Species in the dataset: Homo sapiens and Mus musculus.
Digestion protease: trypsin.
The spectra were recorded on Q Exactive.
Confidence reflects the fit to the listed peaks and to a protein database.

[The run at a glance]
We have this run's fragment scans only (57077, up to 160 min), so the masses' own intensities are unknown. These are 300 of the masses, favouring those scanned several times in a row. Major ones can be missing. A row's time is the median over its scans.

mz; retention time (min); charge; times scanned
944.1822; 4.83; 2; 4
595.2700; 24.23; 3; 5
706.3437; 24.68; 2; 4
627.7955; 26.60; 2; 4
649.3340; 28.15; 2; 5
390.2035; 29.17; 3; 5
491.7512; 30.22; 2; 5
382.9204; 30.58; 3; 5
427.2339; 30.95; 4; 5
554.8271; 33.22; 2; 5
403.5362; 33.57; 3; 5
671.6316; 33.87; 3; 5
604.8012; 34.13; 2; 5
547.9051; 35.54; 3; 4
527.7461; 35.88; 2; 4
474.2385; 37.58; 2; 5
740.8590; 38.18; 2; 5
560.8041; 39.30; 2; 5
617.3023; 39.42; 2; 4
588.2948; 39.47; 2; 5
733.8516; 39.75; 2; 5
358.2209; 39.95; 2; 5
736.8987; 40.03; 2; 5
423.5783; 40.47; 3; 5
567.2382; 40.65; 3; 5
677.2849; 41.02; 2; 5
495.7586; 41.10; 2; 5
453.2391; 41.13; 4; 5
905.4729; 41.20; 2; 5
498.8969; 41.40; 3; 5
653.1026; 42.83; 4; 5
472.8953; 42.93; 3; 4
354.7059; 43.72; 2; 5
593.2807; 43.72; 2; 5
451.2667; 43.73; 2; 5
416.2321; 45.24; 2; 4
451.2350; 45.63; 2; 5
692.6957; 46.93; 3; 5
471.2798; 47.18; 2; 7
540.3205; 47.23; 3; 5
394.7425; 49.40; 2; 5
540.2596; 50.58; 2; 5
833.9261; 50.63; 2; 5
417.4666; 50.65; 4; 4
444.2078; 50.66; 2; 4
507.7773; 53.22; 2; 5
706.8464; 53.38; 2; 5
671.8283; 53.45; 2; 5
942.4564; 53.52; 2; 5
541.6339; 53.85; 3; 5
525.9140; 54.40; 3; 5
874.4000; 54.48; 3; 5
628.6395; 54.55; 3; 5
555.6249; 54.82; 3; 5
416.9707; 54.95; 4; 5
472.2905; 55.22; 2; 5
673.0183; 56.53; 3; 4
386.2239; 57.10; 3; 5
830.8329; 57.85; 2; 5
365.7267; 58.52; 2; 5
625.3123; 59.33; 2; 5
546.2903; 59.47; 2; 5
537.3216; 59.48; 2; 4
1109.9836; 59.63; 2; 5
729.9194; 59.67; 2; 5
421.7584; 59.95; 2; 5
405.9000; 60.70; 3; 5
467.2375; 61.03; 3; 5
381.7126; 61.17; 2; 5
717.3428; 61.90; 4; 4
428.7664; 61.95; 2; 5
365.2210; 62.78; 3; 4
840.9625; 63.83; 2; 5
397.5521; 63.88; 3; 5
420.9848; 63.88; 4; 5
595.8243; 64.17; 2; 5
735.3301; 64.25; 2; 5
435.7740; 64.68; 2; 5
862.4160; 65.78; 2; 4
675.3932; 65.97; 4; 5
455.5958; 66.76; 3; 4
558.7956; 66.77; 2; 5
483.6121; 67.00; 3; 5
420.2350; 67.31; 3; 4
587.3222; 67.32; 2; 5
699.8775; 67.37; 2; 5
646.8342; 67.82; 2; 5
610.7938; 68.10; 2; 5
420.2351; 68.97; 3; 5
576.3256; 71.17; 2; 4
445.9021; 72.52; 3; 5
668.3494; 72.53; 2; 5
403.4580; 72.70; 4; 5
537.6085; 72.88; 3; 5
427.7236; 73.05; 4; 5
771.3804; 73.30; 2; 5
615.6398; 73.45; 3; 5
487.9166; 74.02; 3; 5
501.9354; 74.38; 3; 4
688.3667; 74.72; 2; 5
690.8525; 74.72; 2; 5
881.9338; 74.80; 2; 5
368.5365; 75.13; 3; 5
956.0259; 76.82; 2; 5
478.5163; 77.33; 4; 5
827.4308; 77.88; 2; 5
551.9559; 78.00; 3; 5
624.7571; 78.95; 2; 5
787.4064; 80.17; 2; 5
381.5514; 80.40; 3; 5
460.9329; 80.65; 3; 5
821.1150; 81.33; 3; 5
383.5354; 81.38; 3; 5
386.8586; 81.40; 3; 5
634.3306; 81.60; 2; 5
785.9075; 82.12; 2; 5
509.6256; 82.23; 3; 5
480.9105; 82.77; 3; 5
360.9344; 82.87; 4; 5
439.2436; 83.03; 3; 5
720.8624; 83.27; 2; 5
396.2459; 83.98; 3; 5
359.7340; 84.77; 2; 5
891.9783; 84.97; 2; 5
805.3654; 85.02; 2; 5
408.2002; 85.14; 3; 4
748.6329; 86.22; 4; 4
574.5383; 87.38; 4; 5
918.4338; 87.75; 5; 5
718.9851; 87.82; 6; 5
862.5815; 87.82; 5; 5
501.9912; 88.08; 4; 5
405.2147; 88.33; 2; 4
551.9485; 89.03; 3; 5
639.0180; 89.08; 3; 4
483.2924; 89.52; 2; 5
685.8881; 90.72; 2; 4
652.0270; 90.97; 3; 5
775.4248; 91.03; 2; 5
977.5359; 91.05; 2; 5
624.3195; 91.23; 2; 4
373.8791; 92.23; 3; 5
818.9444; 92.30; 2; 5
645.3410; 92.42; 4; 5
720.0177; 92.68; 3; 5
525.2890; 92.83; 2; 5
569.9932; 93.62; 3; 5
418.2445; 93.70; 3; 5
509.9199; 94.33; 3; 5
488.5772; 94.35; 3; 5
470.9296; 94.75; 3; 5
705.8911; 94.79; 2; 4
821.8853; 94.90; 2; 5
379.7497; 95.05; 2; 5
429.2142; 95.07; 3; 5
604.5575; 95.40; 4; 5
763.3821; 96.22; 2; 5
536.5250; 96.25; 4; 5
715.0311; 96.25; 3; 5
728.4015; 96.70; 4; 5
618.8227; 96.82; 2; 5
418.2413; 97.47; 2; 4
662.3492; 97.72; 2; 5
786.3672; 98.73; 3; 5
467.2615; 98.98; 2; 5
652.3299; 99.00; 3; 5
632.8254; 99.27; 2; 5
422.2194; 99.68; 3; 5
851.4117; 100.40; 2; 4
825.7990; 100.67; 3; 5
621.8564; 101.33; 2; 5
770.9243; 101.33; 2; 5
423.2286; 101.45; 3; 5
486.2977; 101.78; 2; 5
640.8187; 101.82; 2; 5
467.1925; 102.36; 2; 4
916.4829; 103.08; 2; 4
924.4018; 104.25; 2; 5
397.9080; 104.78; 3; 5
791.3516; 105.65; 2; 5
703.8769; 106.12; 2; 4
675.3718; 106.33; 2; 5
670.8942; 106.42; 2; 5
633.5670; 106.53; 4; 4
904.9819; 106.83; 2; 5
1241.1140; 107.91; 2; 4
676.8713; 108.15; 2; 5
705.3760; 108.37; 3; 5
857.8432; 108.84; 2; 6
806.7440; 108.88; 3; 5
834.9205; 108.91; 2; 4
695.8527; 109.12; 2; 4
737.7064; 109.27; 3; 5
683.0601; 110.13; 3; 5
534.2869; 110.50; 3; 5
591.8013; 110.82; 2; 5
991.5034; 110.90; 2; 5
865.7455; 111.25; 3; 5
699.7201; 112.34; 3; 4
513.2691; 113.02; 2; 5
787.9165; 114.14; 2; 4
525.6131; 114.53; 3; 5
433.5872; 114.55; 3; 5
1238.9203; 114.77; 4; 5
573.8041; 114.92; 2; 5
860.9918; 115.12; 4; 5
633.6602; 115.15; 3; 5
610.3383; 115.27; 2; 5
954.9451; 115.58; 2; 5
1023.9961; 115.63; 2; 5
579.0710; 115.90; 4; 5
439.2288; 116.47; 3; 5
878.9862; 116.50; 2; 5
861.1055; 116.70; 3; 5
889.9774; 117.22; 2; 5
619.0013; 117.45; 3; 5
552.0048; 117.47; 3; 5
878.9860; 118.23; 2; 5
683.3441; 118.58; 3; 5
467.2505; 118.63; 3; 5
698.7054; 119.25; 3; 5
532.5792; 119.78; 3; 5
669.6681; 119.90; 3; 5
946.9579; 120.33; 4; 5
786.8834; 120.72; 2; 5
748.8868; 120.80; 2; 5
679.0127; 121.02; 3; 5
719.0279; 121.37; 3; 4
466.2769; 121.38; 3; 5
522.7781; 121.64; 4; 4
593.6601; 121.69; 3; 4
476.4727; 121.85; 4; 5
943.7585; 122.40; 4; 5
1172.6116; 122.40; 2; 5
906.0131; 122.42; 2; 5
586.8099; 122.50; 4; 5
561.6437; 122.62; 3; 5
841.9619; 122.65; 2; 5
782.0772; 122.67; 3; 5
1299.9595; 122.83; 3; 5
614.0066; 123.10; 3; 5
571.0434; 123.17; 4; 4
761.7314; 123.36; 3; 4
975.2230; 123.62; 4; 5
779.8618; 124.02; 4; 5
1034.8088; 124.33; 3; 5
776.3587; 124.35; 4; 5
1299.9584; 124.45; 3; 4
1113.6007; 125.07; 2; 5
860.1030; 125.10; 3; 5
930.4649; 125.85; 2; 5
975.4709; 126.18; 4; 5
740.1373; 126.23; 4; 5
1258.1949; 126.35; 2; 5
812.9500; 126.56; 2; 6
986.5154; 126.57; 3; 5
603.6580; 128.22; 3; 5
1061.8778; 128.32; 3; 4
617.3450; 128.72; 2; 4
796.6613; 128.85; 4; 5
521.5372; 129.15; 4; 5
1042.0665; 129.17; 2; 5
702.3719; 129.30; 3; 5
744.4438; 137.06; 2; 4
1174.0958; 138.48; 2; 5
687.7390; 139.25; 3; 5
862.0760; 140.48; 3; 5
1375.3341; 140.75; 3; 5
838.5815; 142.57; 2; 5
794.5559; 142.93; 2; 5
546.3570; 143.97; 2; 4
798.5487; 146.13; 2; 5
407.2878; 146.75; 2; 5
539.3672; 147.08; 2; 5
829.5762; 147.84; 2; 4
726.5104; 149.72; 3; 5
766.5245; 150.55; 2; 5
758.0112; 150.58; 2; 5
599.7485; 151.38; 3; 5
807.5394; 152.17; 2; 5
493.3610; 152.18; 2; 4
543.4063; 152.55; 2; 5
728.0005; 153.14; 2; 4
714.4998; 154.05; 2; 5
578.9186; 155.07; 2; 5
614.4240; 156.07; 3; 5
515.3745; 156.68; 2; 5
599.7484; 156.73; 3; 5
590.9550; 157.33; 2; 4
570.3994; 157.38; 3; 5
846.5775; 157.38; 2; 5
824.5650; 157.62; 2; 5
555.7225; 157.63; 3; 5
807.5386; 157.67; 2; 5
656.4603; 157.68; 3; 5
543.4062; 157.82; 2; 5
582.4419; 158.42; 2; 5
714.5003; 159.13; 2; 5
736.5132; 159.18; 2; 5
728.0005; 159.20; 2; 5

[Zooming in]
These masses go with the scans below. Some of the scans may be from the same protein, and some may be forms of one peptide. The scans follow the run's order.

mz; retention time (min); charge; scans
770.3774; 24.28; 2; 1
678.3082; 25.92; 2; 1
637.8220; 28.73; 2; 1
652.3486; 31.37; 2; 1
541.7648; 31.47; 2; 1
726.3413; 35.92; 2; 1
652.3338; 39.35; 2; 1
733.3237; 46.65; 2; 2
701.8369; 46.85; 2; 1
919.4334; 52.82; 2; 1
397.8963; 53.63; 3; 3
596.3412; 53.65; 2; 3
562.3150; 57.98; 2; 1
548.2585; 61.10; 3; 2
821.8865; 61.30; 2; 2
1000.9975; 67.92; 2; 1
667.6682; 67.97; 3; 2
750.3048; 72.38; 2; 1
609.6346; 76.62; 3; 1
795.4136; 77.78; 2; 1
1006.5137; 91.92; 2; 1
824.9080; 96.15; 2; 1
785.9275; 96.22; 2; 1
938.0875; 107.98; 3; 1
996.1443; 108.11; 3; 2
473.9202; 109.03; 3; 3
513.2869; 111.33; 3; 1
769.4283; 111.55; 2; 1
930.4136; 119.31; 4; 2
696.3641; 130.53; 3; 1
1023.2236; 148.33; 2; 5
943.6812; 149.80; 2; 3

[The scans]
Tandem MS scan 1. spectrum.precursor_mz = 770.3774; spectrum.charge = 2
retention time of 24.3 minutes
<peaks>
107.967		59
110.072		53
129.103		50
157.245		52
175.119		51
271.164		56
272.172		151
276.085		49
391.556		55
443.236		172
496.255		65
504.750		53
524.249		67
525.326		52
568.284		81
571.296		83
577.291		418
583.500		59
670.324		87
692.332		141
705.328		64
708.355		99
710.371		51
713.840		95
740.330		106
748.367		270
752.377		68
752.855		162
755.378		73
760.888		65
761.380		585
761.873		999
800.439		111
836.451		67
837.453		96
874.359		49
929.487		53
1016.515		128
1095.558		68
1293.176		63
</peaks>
Peak identities:
y1 +R 175.119
y2 +P 272.172
y4 +PR 525.326
y7 +SST 800.439
y8 +E 929.487
y9 +S 1016.515
y10++ +H 577.291
y12++ +GE 670.324
y13++ +S 713.840
b5 524.249
b7 +SE 740.330
y10-H2O++ 568.284
y13-NH3++ 705.328
a5 496.255
parent-H2O++ 761.380
parent-NH3++ 761.873
immonium H 110.072
Suggested sequence: LSGEHSESSTPRPR - almost certain, 99%
Further peaks fit a co-eluting peptide: VGSTENIKHQPGGGR, charge 2, m/z 768.90; its peaks: y5 443.236, y6 571.296, y7 708.355, y8 836.451

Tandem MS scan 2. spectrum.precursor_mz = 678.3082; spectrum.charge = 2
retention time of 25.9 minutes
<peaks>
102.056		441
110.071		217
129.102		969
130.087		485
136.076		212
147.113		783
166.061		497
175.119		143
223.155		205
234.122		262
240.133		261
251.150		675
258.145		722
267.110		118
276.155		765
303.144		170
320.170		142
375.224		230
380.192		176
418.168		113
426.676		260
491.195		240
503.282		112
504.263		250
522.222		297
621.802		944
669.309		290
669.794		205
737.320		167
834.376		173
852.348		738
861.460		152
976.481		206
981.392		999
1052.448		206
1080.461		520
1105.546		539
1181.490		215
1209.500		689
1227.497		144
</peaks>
Peak identities:
y1 +K 147.113
y2 +E 276.155
y3 +V 375.224
y4 +E 504.263
y7 +SQD 834.376
b2 +YR 320.170
b4 +SD 522.222
b6 +SQ 737.320
b7 +D 852.348
b7++ 426.676
b8 +E 981.392
b8++ 491.195
b9 +V 1080.461
b10 +E 1209.500
y1-H2O 129.102
y1-NH3 130.087
y2-H2O 258.145
b2-NH3 303.144
b7-NH3++ 418.168
parent-H2O++ 669.309
parent-NH3++ 669.794
immonium E 102.056
immonium Y 136.076
Suggested sequence: YRSDSQDEVEK - almost certain, 99%

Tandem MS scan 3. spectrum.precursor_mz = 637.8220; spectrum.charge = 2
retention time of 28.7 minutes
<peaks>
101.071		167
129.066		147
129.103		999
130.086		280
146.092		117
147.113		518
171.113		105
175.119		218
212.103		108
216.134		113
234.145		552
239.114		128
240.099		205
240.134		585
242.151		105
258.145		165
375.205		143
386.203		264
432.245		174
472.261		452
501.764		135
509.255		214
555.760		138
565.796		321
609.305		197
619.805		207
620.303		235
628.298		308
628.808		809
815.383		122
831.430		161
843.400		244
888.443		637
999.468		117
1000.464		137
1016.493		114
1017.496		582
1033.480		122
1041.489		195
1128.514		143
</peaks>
Peak identities:
y1 +K 147.113
y2 +S 234.145
y4 +PT 432.245
y7 +ERN 831.430
y9 +GE 1017.496
y9++ 509.255
y10++ +L 565.796
y11++ +S 609.305
b3 +GSL 258.145
b8 843.400
b10 +PT 1041.489
b11 +S 1128.514
y1-H2O 129.103
y1-NH3 130.086
y2-H2O 216.134
y9-H2O 999.468
y9-NH3 1000.464
b3-H2O 240.134
b11-H2O++ 555.760
parent-H2O++ 628.808
int(LG) 171.113
int(NP) 212.103
Suggested sequence: GSLGEERNPTSK - highly likely, 95%

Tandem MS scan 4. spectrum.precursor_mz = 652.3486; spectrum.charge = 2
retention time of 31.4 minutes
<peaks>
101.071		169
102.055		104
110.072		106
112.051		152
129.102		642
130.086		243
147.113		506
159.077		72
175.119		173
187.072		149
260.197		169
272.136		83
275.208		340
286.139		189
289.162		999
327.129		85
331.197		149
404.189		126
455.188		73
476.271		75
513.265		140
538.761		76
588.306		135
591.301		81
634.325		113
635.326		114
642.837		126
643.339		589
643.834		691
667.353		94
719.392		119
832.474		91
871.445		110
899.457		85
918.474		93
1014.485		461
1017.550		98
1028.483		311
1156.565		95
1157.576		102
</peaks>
Peak identities:
y1 +K 147.113
y2 +L 260.197
y4 +SE 476.271
y5 +D 591.301
y6 +K 719.392
y7 +L 832.474
b10 1157.576
y1-H2O 129.102
y1-NH3 130.086
b3-NH3 327.129
b4-NH3 455.188
a1 101.071
parent-H2O++ 643.339
parent-NH3++ 643.834
immonium E 102.055
Suggested sequence: QSQQLKDSELK - almost certain, 99%

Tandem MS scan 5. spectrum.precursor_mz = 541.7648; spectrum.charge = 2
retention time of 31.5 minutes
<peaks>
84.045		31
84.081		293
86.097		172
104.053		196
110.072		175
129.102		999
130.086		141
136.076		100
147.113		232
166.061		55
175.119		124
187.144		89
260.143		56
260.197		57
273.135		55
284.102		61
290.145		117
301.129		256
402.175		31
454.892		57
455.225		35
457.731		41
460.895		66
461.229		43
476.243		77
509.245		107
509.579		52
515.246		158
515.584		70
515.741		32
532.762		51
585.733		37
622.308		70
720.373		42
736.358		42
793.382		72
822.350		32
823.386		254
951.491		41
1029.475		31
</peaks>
Peak identities:
y1 +K 147.113
y2 +I 260.197
y6 736.358
y7 +S 823.386
y8++ +K 476.243
b2 +MK 260.143
y1-H2O 129.102
y1-NH3 130.086
parent-H2O++ 532.762
immonium E-H2O 84.045
immonium K-NH3 84.081
immonium L/I 86.097
immonium M 104.053
Suggested sequence: MKSSEEMIK - almost certain, 99%

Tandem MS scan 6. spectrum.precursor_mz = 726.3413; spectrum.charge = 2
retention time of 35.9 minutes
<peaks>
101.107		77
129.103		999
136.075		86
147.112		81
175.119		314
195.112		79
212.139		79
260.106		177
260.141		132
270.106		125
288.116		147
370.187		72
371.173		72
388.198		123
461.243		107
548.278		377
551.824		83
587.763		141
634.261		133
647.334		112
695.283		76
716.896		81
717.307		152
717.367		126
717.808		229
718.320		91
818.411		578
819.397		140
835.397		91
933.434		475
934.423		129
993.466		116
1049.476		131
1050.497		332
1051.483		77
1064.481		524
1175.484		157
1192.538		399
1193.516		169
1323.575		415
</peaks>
Peak identities:
y1 +R 175.119
y4 +GTQ 461.243
y5 +S 548.278
y6 +V 647.334
y8 +GN 818.411
y9 +D 933.434
y10 +M 1064.481
y11 +Q 1192.538
y12 +M 1323.575
b2 +KM 260.141
b3 +Q 388.198
b5 +MD 634.261
y11-H2O++ 587.763
b3-H2O 370.187
b3-NH3 371.173
a1 101.107
int(MQ) 260.106
Suggested sequence: KMQMDGNVSGTQR - almost certain, 99%

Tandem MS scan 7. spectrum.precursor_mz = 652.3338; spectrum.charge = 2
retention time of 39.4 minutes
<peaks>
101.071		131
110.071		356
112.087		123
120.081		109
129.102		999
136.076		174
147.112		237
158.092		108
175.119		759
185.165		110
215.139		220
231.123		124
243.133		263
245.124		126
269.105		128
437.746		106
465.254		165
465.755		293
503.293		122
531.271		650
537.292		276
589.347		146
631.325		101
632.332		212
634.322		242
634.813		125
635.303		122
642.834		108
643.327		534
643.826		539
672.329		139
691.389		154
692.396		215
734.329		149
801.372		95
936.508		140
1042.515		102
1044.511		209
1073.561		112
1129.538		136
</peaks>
Peak identities:
y1 +R 175.119
y4 +LQS 503.293
y5 +E 632.332
y9++ 531.271
b2 +LE 243.133
b6 672.329
b7 +E 801.372
b9 +LQ 1042.515
b10 +S 1129.538
y1-NH3 158.092
y2-NH3 245.124
y9-NH3 1044.511
a2 215.139
parent-H2O++ 643.327
immonium Q 101.071
immonium R-NH3 112.087
parent-H2O++ isotope 643.826
Suggested sequence: LEASRDELQSR - almost certain, 99%

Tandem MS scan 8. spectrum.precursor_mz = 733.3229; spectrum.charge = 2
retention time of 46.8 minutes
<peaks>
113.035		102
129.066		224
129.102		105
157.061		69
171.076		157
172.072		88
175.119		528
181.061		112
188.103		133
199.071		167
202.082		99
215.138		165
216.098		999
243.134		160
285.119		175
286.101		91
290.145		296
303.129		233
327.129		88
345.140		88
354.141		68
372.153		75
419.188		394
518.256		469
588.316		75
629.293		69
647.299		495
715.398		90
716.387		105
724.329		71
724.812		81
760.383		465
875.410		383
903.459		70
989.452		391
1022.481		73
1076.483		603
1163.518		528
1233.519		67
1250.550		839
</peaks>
Peak identities:
y1 +R 175.119
y2 +D 290.145
y3 +E 419.188
y4 +V 518.256
y5 +E 647.299
y6 +L 760.383
y7 +D 875.410
y8 +N 989.452
y9 +S 1076.483
y10 +S 1163.518
y11 +S 1250.550
b2 +TN 216.098
b3 +S 303.129
y5-H2O 629.293
y11-NH3 1233.519
b2-NH3 199.071
b3-H2O 285.119
b3-NH3 286.101
b4-H2O 372.153
a2 188.103
parent-NH3++ 724.812
int(NS) 202.082
int(LE-CO) 215.138
int(LE) 243.134
Suggested sequence: TNSSSNDLEVEDR - almost certain, 99%

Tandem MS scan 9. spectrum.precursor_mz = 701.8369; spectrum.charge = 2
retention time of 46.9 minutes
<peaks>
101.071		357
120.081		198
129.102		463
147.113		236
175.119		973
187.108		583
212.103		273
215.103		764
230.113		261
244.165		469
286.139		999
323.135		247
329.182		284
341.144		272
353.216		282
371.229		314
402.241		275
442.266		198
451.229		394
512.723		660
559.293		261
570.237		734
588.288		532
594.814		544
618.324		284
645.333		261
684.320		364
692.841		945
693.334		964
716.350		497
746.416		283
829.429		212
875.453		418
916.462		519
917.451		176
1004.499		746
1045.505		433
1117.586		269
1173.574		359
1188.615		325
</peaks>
Peak identities:
y1 +R 175.119
y3 +FE 451.229
y4 +H 588.288
y5 +Q 716.350
y6 +I 829.429
y7 +S 916.462
y8 +E 1045.505
y9 +Q 1173.574
b2 +QT 230.113
b2-H2O 212.103
b3-NH3 341.144
a1 101.071
int(SIQ) 329.182
immonium F 120.081
Suggested sequence: QTQESIQHFER - almost certain, 99%
Further peaks fit a co-eluting peptide: DVAIEEKQEVSR, charge 2, m/z 701.86; its peaks: b2 215.103, b3 286.139, y5 618.324, y6 746.416, y7 875.453, y8 1004.499, y9 1117.586, y10 1188.615

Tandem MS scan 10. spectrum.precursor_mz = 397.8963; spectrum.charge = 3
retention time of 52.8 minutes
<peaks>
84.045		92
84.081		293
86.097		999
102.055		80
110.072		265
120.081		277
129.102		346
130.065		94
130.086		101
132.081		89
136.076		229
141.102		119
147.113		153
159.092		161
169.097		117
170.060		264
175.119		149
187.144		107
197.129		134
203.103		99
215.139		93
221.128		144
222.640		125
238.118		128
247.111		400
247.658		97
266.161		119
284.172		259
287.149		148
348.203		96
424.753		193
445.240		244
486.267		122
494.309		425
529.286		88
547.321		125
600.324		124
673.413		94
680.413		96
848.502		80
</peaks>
Peak identities:
y1 +K 147.113
y2 +H 284.172
y4 +PI 494.309
y4++ 247.658
y6 +SV 680.413
y8 +PA 848.502
y8++ 424.753
b2 +LT 215.139
y1-H2O 129.102
y1-NH3 130.086
y2-H2O 266.161
b2-H2O 197.129
a2 187.144
int(PA-CO) 141.102
int(PA) 169.097
int(PIH) 348.203
immonium E-H2O 84.045
immonium K-NH3 84.081
immonium L/I 86.097
immonium E 102.055
immonium H 110.072
Suggested sequence: LTEPASVPIHK - almost certain, 99%

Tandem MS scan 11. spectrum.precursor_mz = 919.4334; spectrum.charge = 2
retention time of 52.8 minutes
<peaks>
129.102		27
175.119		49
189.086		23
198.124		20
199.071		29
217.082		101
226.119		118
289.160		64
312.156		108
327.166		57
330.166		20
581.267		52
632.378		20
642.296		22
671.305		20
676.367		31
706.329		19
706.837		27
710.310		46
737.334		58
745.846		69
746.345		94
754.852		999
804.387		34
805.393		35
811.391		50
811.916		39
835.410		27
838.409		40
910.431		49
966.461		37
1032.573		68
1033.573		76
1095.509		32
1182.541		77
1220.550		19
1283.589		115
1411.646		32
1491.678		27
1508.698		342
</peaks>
Peak identities:
y1 +R 175.119
y2 +N 289.160
y4 +YE 581.267
y5 +E 710.310
y6 +K 838.409
y7 +Q 966.461
y8 +E 1095.509
y9 +S 1182.541
y10 +T 1283.589
y10++ 642.296
y11 +Q 1411.646
y11++ 706.329
y12 +P 1508.698
y12++ 754.852
y13++ +I 811.391
b2 +DT 217.082
b3 +I 330.166
y12-NH3 1491.678
y12-H2O++ 745.846
y12-NH3++ 746.345
b2-H2O 199.071
b3-H2O 312.156
a2 189.086
parent-H2O++ 910.431
int(PQ-CO) 198.124
int(PQ) 226.119
int(PQT) 327.166
y11++ isotope 706.837
Suggested sequence: DTIPQTSEQKEYENR - almost certain, 99%

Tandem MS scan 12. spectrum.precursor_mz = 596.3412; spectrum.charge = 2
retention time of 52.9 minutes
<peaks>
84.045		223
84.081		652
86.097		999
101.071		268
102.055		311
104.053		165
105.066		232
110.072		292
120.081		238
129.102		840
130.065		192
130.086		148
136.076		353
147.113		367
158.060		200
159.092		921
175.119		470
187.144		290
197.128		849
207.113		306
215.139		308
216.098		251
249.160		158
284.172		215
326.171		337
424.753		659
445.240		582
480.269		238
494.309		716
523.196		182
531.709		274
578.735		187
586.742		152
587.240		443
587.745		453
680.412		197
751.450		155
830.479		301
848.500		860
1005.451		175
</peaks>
The same neutral mass as scan 10, at another charge and at about the same time. Recurring here: scan 10's b2, y1, y2, y4, y6, y8 and y8++.
Peak identities:
y1 +K 147.113
y2 +H 284.172
y4 +PI 494.309
y6 +SV 680.412
y7 +A 751.450
y8 +P 848.500
y8++ 424.753
b2 +LT 215.139
y1-H2O 129.102
y1-NH3 130.086
y9-H2O++ 480.269
b2-H2O 197.128
b3-H2O 326.171
a2 187.144
immonium E-H2O 84.045
immonium K-NH3 84.081
immonium L/I 86.097
immonium E 102.055
immonium H 110.072
Suggested sequence: LTEPASVPIHK - almost certain, 99%

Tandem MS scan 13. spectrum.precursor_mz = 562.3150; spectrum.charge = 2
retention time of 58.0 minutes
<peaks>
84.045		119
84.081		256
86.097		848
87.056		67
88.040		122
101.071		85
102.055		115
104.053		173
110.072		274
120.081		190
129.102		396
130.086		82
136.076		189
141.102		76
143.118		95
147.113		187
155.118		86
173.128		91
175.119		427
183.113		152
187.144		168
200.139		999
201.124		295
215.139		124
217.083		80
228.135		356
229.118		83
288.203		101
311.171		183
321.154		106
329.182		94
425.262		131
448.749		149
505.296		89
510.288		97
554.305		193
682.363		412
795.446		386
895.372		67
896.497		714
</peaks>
Peak identities:
y1 +R 175.119
y2 +L 288.203
y3 +H 425.262
y4 +E 554.305
y5 +Q 682.363
y6 +L 795.446
y7 +T 896.497
y7++ 448.749
y8++ +L 505.296
b2 +NL 228.135
b3 +T 329.182
b3-H2O 311.171
a1 87.056
a2 200.139
int(LT-CO) 187.144
int(LT) 215.139
immonium E-H2O 84.045
immonium L/I 86.097
immonium Q 101.071
immonium E 102.055
immonium H 110.072
Suggested sequence: NLTLQEHLR - almost certain, 99%

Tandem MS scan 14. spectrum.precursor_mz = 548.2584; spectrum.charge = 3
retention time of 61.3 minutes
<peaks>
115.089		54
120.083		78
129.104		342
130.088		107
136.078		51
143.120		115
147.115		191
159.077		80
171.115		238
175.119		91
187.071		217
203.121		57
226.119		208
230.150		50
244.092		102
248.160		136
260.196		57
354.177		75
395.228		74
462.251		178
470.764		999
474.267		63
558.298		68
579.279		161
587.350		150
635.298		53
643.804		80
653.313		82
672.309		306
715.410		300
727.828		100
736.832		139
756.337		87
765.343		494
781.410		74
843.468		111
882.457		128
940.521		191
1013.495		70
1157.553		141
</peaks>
Peak identities:
y1 +K 147.115
y2 +T 248.160
y3 +F 395.228
y5 +EE 653.313
y6 +K 781.410
y7 +T 882.457
y8 +M 1013.495
y10 +GS 1157.553
y10++ 579.279
y11++ +E 643.804
y12++ +G 672.309
y13++ +E 736.832
y14++ +G 765.343
b2 +LG 171.115
y1-NH3 130.088
y2-H2O 230.150
y5-H2O 635.298
y13-H2O++ 727.828
y14-H2O++ 756.337
a2 143.120
int(GE-CO) 159.077
int(GE) 187.071
int(GEG) 244.092
immonium F 120.083
Suggested sequence: LGEGEGSMTKEEFTK - almost certain, 99%

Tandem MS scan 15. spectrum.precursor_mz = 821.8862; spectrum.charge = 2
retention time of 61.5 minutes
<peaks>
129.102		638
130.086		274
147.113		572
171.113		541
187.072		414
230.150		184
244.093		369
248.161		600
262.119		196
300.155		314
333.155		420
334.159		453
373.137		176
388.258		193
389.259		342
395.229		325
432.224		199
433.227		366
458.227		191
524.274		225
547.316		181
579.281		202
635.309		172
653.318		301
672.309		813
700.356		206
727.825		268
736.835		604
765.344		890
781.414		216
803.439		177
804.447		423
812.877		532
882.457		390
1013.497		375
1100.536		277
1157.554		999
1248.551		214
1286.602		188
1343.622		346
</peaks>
Same neutral mass as scan 14, at another charge and at about the same time. Shared peaks include scan 14's y6, y7, y8, y10, y10++, y12++, y13++ and y14++.
Peak identities:
y1 +K 147.113
y2 +T 248.161
y3 +F 395.229
y4 +E 524.274
y5 +E 653.318
y6 +K 781.414
y7 +T 882.457
y8 +M 1013.497
y9 +S 1100.536
y10 +G 1157.554
y10++ 579.281
y11 +E 1286.602
y12 +G 1343.622
y12++ 672.309
y13++ +E 736.835
y14++ +G 765.344
b2 +LG 171.113
b3 +E 300.155
b12 1248.551
y1-H2O 129.102
y1-NH3 130.086
y2-H2O 230.150
y5-H2O 635.309
y7-NH3++ 433.227
y13-H2O++ 727.825
parent-H2O++ 812.877
int(GE) 187.072
int(GEG) 244.093
int(GEGE) 373.137
Suggested sequence: LGEGEGSMTKEEFTK - almost certain, 99%

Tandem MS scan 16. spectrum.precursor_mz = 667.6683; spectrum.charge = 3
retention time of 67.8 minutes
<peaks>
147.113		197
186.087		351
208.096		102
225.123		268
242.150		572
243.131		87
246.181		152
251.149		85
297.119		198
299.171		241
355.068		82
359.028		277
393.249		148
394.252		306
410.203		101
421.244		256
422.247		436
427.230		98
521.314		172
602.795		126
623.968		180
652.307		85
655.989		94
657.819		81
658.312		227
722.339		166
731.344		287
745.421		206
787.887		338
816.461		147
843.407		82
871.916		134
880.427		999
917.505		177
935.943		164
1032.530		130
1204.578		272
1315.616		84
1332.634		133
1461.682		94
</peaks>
Peak identities:
y1 +K 147.113
y6 745.421
y7 +A 816.461
y8 +T 917.505
y9 +D 1032.530
y11 +GD 1204.578
y11++ 602.795
y12 +Q 1332.634
y13 +E 1461.682
y13++ 731.344
y14++ +L 787.887
y16++ +GQ 880.427
b2 +LQ 242.150
b3 +G 299.171
b4 +Q 427.230
y12-NH3 1315.616
y12-H2O++ 657.819
y12-NH3++ 658.312
y13-H2O++ 722.339
y15-NH3++ 843.407
y16-NH3++ 871.916
y17-NH3++ 935.943
b2-NH3 225.123
b4-NH3 410.203
int(QG) 186.087
Suggested sequence: LQGQLEQGDDTAAERLEK - almost certain, 99%

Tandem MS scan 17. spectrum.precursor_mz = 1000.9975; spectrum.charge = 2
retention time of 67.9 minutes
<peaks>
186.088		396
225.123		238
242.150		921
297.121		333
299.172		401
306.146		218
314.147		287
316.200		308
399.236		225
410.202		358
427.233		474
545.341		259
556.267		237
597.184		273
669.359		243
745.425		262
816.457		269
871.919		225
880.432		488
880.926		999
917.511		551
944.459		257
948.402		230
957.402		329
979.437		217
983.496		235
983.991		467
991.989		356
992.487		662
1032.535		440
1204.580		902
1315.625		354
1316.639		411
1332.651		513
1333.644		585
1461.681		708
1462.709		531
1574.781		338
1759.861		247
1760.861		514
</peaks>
The same neutral mass as scan 16, in a different charge state and at about the same time. Shared peaks include scan 16's y6, y7, y8, y9, y11, y12, y13 and y16++.
Peak identities:
y4 545.341
y6 +AE 745.425
y7 +A 816.457
y8 +T 917.511
y9 +D 1032.535
y11 +GD 1204.580
y12 +Q 1332.651
y13 +E 1461.681
y14 +L 1574.781
y16 +GQ 1759.861
y16++ 880.432
y17++ +Q 944.459
b2 +LQ 242.150
b3 +G 299.172
b4 +Q 427.233
b6 +LE 669.359
y12-NH3 1315.625
y16-NH3++ 871.919
b2-NH3 225.123
b4-NH3 410.202
a4 399.236
parent-H2O++ 991.989
parent-NH3++ 992.487
int(QG) 186.088
int(QGQ) 314.147
y16++ isotope 880.926
y12-NH3 isotope 1316.639
y12 isotope 1333.644
y16 isotope 1760.861
Suggested sequence: LQGQLEQGDDTAAERLEK - almost certain, 99%

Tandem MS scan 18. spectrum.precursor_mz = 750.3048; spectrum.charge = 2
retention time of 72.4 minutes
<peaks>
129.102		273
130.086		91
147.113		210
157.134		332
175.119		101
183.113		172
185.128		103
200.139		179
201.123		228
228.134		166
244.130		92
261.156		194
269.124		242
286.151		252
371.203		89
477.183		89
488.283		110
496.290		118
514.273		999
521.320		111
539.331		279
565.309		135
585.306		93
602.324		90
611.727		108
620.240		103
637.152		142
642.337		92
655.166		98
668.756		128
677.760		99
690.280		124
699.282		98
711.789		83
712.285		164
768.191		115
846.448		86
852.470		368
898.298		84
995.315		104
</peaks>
Peak identities:
y1 +K 147.113
y2 +N 261.156
y4 +VQ 488.283
y5 +N 602.324
y7 +ML 846.448
y1-H2O 129.102
y1-NH3 130.086
y2-NH3 244.130
y3-H2O 371.203
a2 201.123
Suggested sequence: EVDEQMLNVQNK plus an iron(III) ion in place of three protons (+52.911 Da), site not determined - about even, 40%

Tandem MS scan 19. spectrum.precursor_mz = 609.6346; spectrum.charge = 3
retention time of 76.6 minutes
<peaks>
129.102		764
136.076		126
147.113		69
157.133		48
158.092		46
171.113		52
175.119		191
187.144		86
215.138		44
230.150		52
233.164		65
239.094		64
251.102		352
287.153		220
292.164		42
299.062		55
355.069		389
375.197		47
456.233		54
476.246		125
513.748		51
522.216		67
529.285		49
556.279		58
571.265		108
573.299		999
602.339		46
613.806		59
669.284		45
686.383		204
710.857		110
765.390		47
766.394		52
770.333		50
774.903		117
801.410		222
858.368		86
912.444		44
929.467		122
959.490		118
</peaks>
Peak identities:
y1 +R 175.119
y3 +AE 375.197
y4 +T 476.246
y5 +P 573.299
y5++ 287.153
y6 +L 686.383
y7 +D 801.410
y8 +Q 929.467
y9++ +K 529.285
y12++ +DFT 710.857
y13++ +K 774.903
b4 522.216
b5 +F 669.284
b6 +T 770.333
b8++ +KQ 513.748
b9++ +D 571.265
y1-NH3 158.092
y8-NH3 912.444
y8-H2O++ 456.233
y13-NH3++ 766.394
a2 251.102
int(TK) 230.150
int(YK) 292.164
immonium Y 136.076
Suggested sequence: DYKDFTKQDLPTAER - almost certain, 99%

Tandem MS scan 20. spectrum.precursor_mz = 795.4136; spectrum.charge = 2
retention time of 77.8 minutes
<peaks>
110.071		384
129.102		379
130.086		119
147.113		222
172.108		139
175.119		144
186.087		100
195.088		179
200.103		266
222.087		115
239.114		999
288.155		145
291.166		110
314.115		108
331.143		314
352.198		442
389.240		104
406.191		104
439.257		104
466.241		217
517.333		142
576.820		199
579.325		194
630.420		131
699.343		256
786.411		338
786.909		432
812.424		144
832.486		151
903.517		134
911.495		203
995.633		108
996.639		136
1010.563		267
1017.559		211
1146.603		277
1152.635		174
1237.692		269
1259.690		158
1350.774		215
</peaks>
Peak identities:
y1 +K 147.113
y3 +LE 389.240
y4 +K 517.333
y5 +I 630.420
y7 +SD 832.486
y8 +A 903.517
y9 +N 1017.559
y10 +E 1146.603
y11 +L 1259.690
b2 +QA 200.103
b3 +M 331.143
y1-H2O 129.102
y1-NH3 130.086
b3-NH3 314.115
a2 172.108
parent-H2O++ 786.411
parent-NH3++ 786.909
Suggested sequence: QAMLENASDIKLEK - almost certain, 99%

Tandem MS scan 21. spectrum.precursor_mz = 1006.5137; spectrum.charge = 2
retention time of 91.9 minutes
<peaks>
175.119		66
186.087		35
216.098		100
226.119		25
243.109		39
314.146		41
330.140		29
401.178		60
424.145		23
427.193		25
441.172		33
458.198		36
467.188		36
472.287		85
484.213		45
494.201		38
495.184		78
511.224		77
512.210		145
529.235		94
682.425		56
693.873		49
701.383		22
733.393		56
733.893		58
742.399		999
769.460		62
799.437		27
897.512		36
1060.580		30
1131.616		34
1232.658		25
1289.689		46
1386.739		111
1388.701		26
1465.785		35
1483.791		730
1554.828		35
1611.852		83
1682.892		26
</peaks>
Peak identities:
y1 +R 175.119
y4 +PLS 472.287
y6 +PL 682.425
y7 +S 769.460
y8 +Q 897.512
y9 +Y 1060.580
y10 +A 1131.616
y11 +T 1232.658
y12 +G 1289.689
y13 +P 1386.739
y13++ 693.873
y14 +P 1483.791
y14++ 742.399
y15 +A 1554.828
y16 +G 1611.852
y17 +A 1682.892
b2 +NT 216.098
b3 +N 330.140
b4 +A 401.178
b5 +G 458.198
b6 +A 529.235
y14-H2O 1465.785
y14-H2O++ 733.393
b5-NH3 441.172
b6-H2O 511.224
b6-NH3 512.210
int(NA) 186.087
int(GAP) 226.119
int(NAG) 243.109
int(NAGA) 314.146
y14-H2O++ isotope 733.893
Suggested sequence: NTNAGAPPGTAYQSPLPLSR - almost certain, 99%

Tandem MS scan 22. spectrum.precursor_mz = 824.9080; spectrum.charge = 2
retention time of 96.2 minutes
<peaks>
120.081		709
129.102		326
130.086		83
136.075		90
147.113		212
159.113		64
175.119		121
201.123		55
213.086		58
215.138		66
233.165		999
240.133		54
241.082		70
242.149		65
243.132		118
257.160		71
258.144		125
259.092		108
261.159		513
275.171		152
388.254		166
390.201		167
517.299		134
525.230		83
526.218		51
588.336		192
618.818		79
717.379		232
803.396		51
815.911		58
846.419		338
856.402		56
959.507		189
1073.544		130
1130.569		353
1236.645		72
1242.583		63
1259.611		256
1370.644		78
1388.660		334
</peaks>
Peak identities:
y1 +K 147.113
y2 +Q 275.171
y3 +I 388.254
y4 +E 517.299
y5 +A 588.336
y6 +E 717.379
y7 +E 846.419
y8 +L 959.507
y9 +N 1073.544
y10 +G 1130.569
y11 +E 1259.611
y12 +E 1388.660
b2 +FL 261.159
b3 +E 390.201
b7 803.396
y1-H2O 129.102
y1-NH3 130.086
y2-H2O 257.160
y2-NH3 258.144
y11-NH3 1242.583
y12-H2O 1370.644
a2 233.165
parent-H2O++ 815.911
int(LE-CO) 215.138
int(EE-H2O) 241.082
int(IQ) 242.149
int(LE) 243.132
int(EE) 259.092
immonium F 120.081
Suggested sequence: FLEEGNLEEAEIQK - almost certain, 99%

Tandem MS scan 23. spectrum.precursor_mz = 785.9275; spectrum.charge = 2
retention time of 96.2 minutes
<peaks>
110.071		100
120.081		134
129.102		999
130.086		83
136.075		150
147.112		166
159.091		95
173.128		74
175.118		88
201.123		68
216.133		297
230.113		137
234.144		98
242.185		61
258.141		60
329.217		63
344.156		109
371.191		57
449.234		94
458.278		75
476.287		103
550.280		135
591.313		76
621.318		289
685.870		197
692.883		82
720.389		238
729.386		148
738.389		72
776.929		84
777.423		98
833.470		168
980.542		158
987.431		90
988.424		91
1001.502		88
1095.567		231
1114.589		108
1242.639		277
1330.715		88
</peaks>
Peak identities:
y1 +K 147.112
y2 +S 234.144
y4 +SQ 449.234
y5 +T 550.280
y6 +A 621.318
y7 +V 720.389
y8 +L 833.470
y9 +F 980.542
y10 +D 1095.567
y11 +F 1242.639
y12++ +K 685.870
y13++ +S 729.386
b2 +IS 201.123
b3 +K 329.217
b4 +F 476.287
b5 +D 591.313
b6 +F 738.389
y1-H2O 129.102
y1-NH3 130.086
y2-H2O 216.133
b4-H2O 458.278
a2 173.128
parent-H2O++ 776.929
immonium F 120.081
parent-H2O++ isotope 777.423
Suggested sequence: ISKFDFLVATSQSK - almost certain, 99%

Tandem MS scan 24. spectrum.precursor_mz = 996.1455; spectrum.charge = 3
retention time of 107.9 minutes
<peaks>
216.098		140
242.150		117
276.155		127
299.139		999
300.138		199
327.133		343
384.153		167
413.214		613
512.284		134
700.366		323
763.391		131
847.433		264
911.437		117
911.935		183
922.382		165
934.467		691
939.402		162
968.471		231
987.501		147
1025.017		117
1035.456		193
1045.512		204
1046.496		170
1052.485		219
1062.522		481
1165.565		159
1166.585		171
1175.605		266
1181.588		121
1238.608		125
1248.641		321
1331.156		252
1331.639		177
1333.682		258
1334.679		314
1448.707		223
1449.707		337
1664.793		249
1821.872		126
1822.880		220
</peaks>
Peak identities:
y2 +EK 276.155
y3 +H 413.214
y4 +V 512.284
y6 +ST 700.366
y7 +F 847.433
y8 +S 934.467
y9 +Q 1062.522
y10 +L 1175.605
y12 +GT 1333.682
y13 +D 1448.707
y17 1821.872
y17++ 911.437
b2 +YY 327.133
b3 +G 384.153
b8 939.402
b9 +I 1052.485
b10 +L 1165.565
y9-NH3 1045.512
b8-NH3 922.382
b9-NH3 1035.456
a2 299.139
int(SQ) 216.098
int(QI) 242.150
y17++ isotope 911.935
y12 isotope 1334.679
y13 isotope 1449.707
y17 isotope 1822.880
Suggested sequence: YYGQNGQQILSASQDGTLQSFSTVHEK - almost certain, 99%

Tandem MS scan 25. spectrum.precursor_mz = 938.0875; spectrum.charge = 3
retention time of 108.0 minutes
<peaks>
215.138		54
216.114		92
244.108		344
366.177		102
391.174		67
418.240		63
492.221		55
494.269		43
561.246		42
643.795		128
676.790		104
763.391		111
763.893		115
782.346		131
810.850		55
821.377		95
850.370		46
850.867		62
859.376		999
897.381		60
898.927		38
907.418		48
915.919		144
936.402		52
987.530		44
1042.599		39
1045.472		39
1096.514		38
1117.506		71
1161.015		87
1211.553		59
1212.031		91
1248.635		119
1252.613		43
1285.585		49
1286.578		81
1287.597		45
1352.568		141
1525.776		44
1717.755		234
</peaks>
Peak identities:
y3 +KDR 418.240
y8 821.377
y9 +D 936.402
y13 1352.568
y13++ 676.790
y15++ +PN 782.346
y16++ +G 810.850
y17 +P 1717.755
y17++ 859.376
y18++ +L 915.919
y21++ +STA 1045.472
y23++ +GS 1117.506
y24++ +S 1161.015
y25++ +T 1211.553
b2 +GW 244.108
b3 +F 391.174
b4 +T 492.221
y17-H2O++ 850.370
y17-NH3++ 850.867
y18-NH3++ 907.418
b5-H2O 561.246
a2 216.114
int(PGPN) 366.177
Suggested sequence: GWFTSGSSTALPGPNPSTMDSGSGDKDR - highly likely, 90%

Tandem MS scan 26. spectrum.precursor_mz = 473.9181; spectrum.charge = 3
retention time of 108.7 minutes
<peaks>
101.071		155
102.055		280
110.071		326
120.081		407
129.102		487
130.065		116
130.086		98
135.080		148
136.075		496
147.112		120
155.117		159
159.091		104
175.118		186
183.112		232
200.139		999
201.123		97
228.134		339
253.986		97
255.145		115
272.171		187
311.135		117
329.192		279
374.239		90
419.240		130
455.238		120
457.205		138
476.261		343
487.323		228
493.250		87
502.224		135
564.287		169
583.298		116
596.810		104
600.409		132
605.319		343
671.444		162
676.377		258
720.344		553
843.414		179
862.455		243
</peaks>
Peak identities:
y1 +R 175.118
y2 +P 272.171
y3 +G 329.192
y4 +F 476.261
y6 +SL 676.377
y7 +W 862.455
y10++ +SDK 596.810
b2 +NL 228.134
y2-NH3 255.145
a2 200.139
immonium F 120.081
immonium W 159.091
Suggested sequence: NLSDKWSLFGPR - almost certain, 99%
Further peaks fit a co-eluting peptide: QAQEYEALLNIK, charge 3, m/z 473.92; its peaks: y1 147.112, y3 374.239, b4 457.205, y4 487.323, y5 600.409, y6 671.444

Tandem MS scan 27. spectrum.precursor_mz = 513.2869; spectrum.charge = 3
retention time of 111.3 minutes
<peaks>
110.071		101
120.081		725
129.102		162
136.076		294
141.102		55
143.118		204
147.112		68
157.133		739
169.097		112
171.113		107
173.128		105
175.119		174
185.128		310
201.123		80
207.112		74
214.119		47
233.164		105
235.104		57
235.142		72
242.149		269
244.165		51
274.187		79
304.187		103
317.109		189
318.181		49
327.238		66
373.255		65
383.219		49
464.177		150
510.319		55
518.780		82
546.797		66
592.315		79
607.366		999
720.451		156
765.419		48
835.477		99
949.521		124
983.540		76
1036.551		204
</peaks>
Peak identities:
y1 +R 175.119
y2 +V 274.187
y3 +V 373.255
y4 +H 510.319
y5 +P 607.366
y5++ 304.187
y6 +I 720.451
y7 +D 835.477
y8 +N 949.521
y9 +S 1036.551
y9++ 518.780
y10++ +F 592.315
b2 +AL 185.128
b3 +G 242.149
a2 157.133
int(LG-CO) 143.118
int(LG) 171.113
int(SND) 317.109
int(GLF) 318.181
int(FSND) 464.177
immonium H 110.071
immonium F 120.081
Suggested sequence: ALGLFSNDIPHVVR - almost certain, 98%

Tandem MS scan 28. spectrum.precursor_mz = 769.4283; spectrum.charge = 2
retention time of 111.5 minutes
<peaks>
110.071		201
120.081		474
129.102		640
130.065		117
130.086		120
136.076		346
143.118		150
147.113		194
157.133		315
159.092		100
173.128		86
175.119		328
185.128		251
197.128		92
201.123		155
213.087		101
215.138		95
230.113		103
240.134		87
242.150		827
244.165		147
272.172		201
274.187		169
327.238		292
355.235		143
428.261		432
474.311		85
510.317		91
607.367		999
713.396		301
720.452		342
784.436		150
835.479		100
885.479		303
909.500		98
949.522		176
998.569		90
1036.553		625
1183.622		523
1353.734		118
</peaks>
The same neutral mass as scan 27, at another charge and at about the same time. The peaks in common include that scan's y1, y2, y4, y5, y6, y7, y8 and y9.
Peak identities:
y1 +R 175.119
y2 +V 274.187
y4 +HV 510.317
y5 +P 607.367
y6 +I 720.452
y7 +D 835.479
y8 +N 949.522
y9 +S 1036.553
y10 +F 1183.622
y12 +GL 1353.734
b2 +AL 185.128
b3 +G 242.150
b4 +L 355.235
a2 157.133
a4 327.238
immonium H 110.071
immonium F 120.081
Suggested sequence: ALGLFSNDIPHVVR - almost certain, 99%

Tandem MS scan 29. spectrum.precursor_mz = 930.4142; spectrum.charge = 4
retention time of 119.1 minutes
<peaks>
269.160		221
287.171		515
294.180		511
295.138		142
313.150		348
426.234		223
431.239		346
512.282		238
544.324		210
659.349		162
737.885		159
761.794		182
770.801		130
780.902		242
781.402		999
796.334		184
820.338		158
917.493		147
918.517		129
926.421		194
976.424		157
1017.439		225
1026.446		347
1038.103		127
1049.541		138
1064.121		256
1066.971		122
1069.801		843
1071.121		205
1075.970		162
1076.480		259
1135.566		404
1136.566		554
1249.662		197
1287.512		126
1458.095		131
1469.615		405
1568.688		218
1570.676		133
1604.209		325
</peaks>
Peak identities: none made
Suggested sequence: no reliable match

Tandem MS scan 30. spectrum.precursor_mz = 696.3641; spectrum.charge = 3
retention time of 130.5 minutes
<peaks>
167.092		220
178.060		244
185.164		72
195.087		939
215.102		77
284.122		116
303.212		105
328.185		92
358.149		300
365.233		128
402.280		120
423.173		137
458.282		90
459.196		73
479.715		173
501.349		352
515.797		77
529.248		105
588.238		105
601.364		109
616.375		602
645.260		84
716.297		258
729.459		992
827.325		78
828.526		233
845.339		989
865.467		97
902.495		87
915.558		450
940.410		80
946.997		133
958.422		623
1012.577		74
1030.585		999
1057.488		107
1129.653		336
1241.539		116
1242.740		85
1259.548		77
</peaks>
Peak identities:
y2 +RK 303.212
y3 +V 402.280
y4 +V 501.349
y5 +D 616.375
y6 +L 729.459
y6++ 365.233
y7 +V 828.526
y8 +S 915.558
y8++ 458.282
y9 +D 1030.585
y9++ 515.797
y10 +V 1129.653
y11 +L 1242.740
y16++ 865.467
y17++ +Y 946.997
b2 +GH 195.087
b3 +Y 358.149
b4 +T 459.196
b5 +E 588.238
b6 +G 645.260
b7 +A 716.297
b8 +E 845.339
b8++ 423.173
b9 +L 958.422
b9++ 479.715
b10 +V 1057.488
b10++ 529.248
b12 +DS 1259.548
y9-H2O 1012.577
b8-H2O 827.325
b9-H2O 940.410
b12-H2O 1241.539
a2 167.092
int(VD) 215.102
int(LVD) 328.185
Suggested sequence: GHYTEGAELVDSVLDVVRK - almost certain, 99%

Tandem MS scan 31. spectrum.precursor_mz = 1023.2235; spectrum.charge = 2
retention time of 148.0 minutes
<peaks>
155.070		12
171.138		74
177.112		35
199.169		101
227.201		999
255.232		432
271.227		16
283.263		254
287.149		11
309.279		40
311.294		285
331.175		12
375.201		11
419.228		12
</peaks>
Peak identities: none made
Suggested sequence: unidentified

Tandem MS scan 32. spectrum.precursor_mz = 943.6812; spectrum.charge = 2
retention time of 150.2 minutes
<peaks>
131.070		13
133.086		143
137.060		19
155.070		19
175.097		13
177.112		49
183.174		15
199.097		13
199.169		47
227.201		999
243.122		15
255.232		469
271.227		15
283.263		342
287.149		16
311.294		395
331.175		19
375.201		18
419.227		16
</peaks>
Peak identities: none made
Suggested sequence: no peptide assigned

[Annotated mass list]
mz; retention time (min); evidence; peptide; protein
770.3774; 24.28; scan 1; LSGEHSESSTPRPR; POGZ
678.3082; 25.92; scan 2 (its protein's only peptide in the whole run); YRSDSQDEVEK; MTFR1 (rests on one peptide)
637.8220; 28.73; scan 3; GSLGEERNPTSK; PBRM1
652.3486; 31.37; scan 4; QSQQLKDSELK; CEP85
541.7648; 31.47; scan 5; MKSSEEMIK; SYNRG
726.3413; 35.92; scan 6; KMQMDGNVSGTQR; PPFIA1
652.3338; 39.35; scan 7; LEASRDELQSR; TBC1D4
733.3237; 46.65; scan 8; TNSSSNDLEVEDR; SKA3
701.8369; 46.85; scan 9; QTQESIQHFER; KIAA1191
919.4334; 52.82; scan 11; DTIPQTSEQKEYENR; SYNRG
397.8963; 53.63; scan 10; LTEPASVPIHK; RAB3GAP1
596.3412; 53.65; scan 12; LTEPASVPIHK; RAB3GAP1
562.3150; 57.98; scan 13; NLTLQEHLR; CEP85
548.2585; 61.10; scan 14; LGEGEGSMTKEEFTK; SNX6
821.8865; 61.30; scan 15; LGEGEGSMTKEEFTK; SNX6
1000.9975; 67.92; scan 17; LQGQLEQGDDTAAERLEK; ABCF1
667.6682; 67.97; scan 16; LQGQLEQGDDTAAERLEK; ABCF1
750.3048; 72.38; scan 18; EVDEQMLNVQNK with an iron(III) ion in place of three protons (+52.911 Da); the site is not settled (only a guess); TUBB (or a close relative), if the peptide is right
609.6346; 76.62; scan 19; DYKDFTKQDLPTAER; SYNRG
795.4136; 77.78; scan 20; QAMLENASDIKLEK; ABCF1
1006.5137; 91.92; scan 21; NTNAGAPPGTAYQSPLPLSR; OGDH
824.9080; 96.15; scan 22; FLEEGNLEEAEIQK; OSBPL3
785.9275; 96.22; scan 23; ISKFDFLVATSQSK; SYNRG
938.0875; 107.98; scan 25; GWFTSGSSTALPGPNPSTMDSGSGDKDR; KIAA1191
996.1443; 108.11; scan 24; YYGQNGQQILSASQDGTLQSFSTVHEK; WDR36
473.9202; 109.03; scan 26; NLSDKWSLFGPR; KIAA1191
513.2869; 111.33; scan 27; ALGLFSNDIPHVVR; WDR36
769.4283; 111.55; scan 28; ALGLFSNDIPHVVR; WDR36
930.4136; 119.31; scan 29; no label; -
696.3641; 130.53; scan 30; GHYTEGAELVDSVLDVVRK; TUBB (or a close relative)
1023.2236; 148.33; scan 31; no label; -
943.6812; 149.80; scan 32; no label; -

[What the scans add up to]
- Scans 4 and 13: 2 peptides of Centrosomal protein of 85 kDa (CEP85, Q6P2H3). These scans cover residues 495-505 and 646-654 of its 762 residues.
- Scans 5, 11, 19 and 23: 4 peptides of Synergin gamma (SYNRG, Q9UMZ2). These scans cover residues 969-998 and 1034-1056 of its 1314 residues.
- Scans 9, 25 and 26: 3 peptides of Putative monooxygenase p33MONOX (KIAA1191, Q96A73). These scans cover residues 113-123 and 190-229 of its 305 residues.
- Scans 16, 17 and 20: 2 peptides of ATP-binding cassette sub-family F member 1 (ABCF1, Q8NE71). These scans cover residues 295-308 and 397-414 of its 845 residues.
- Scans 24, 27 and 28: 2 peptides of WD repeat-containing protein 36 (WDR36, Q8NI36). These scans cover residues 19-32 and 331-357 of its 895 residues.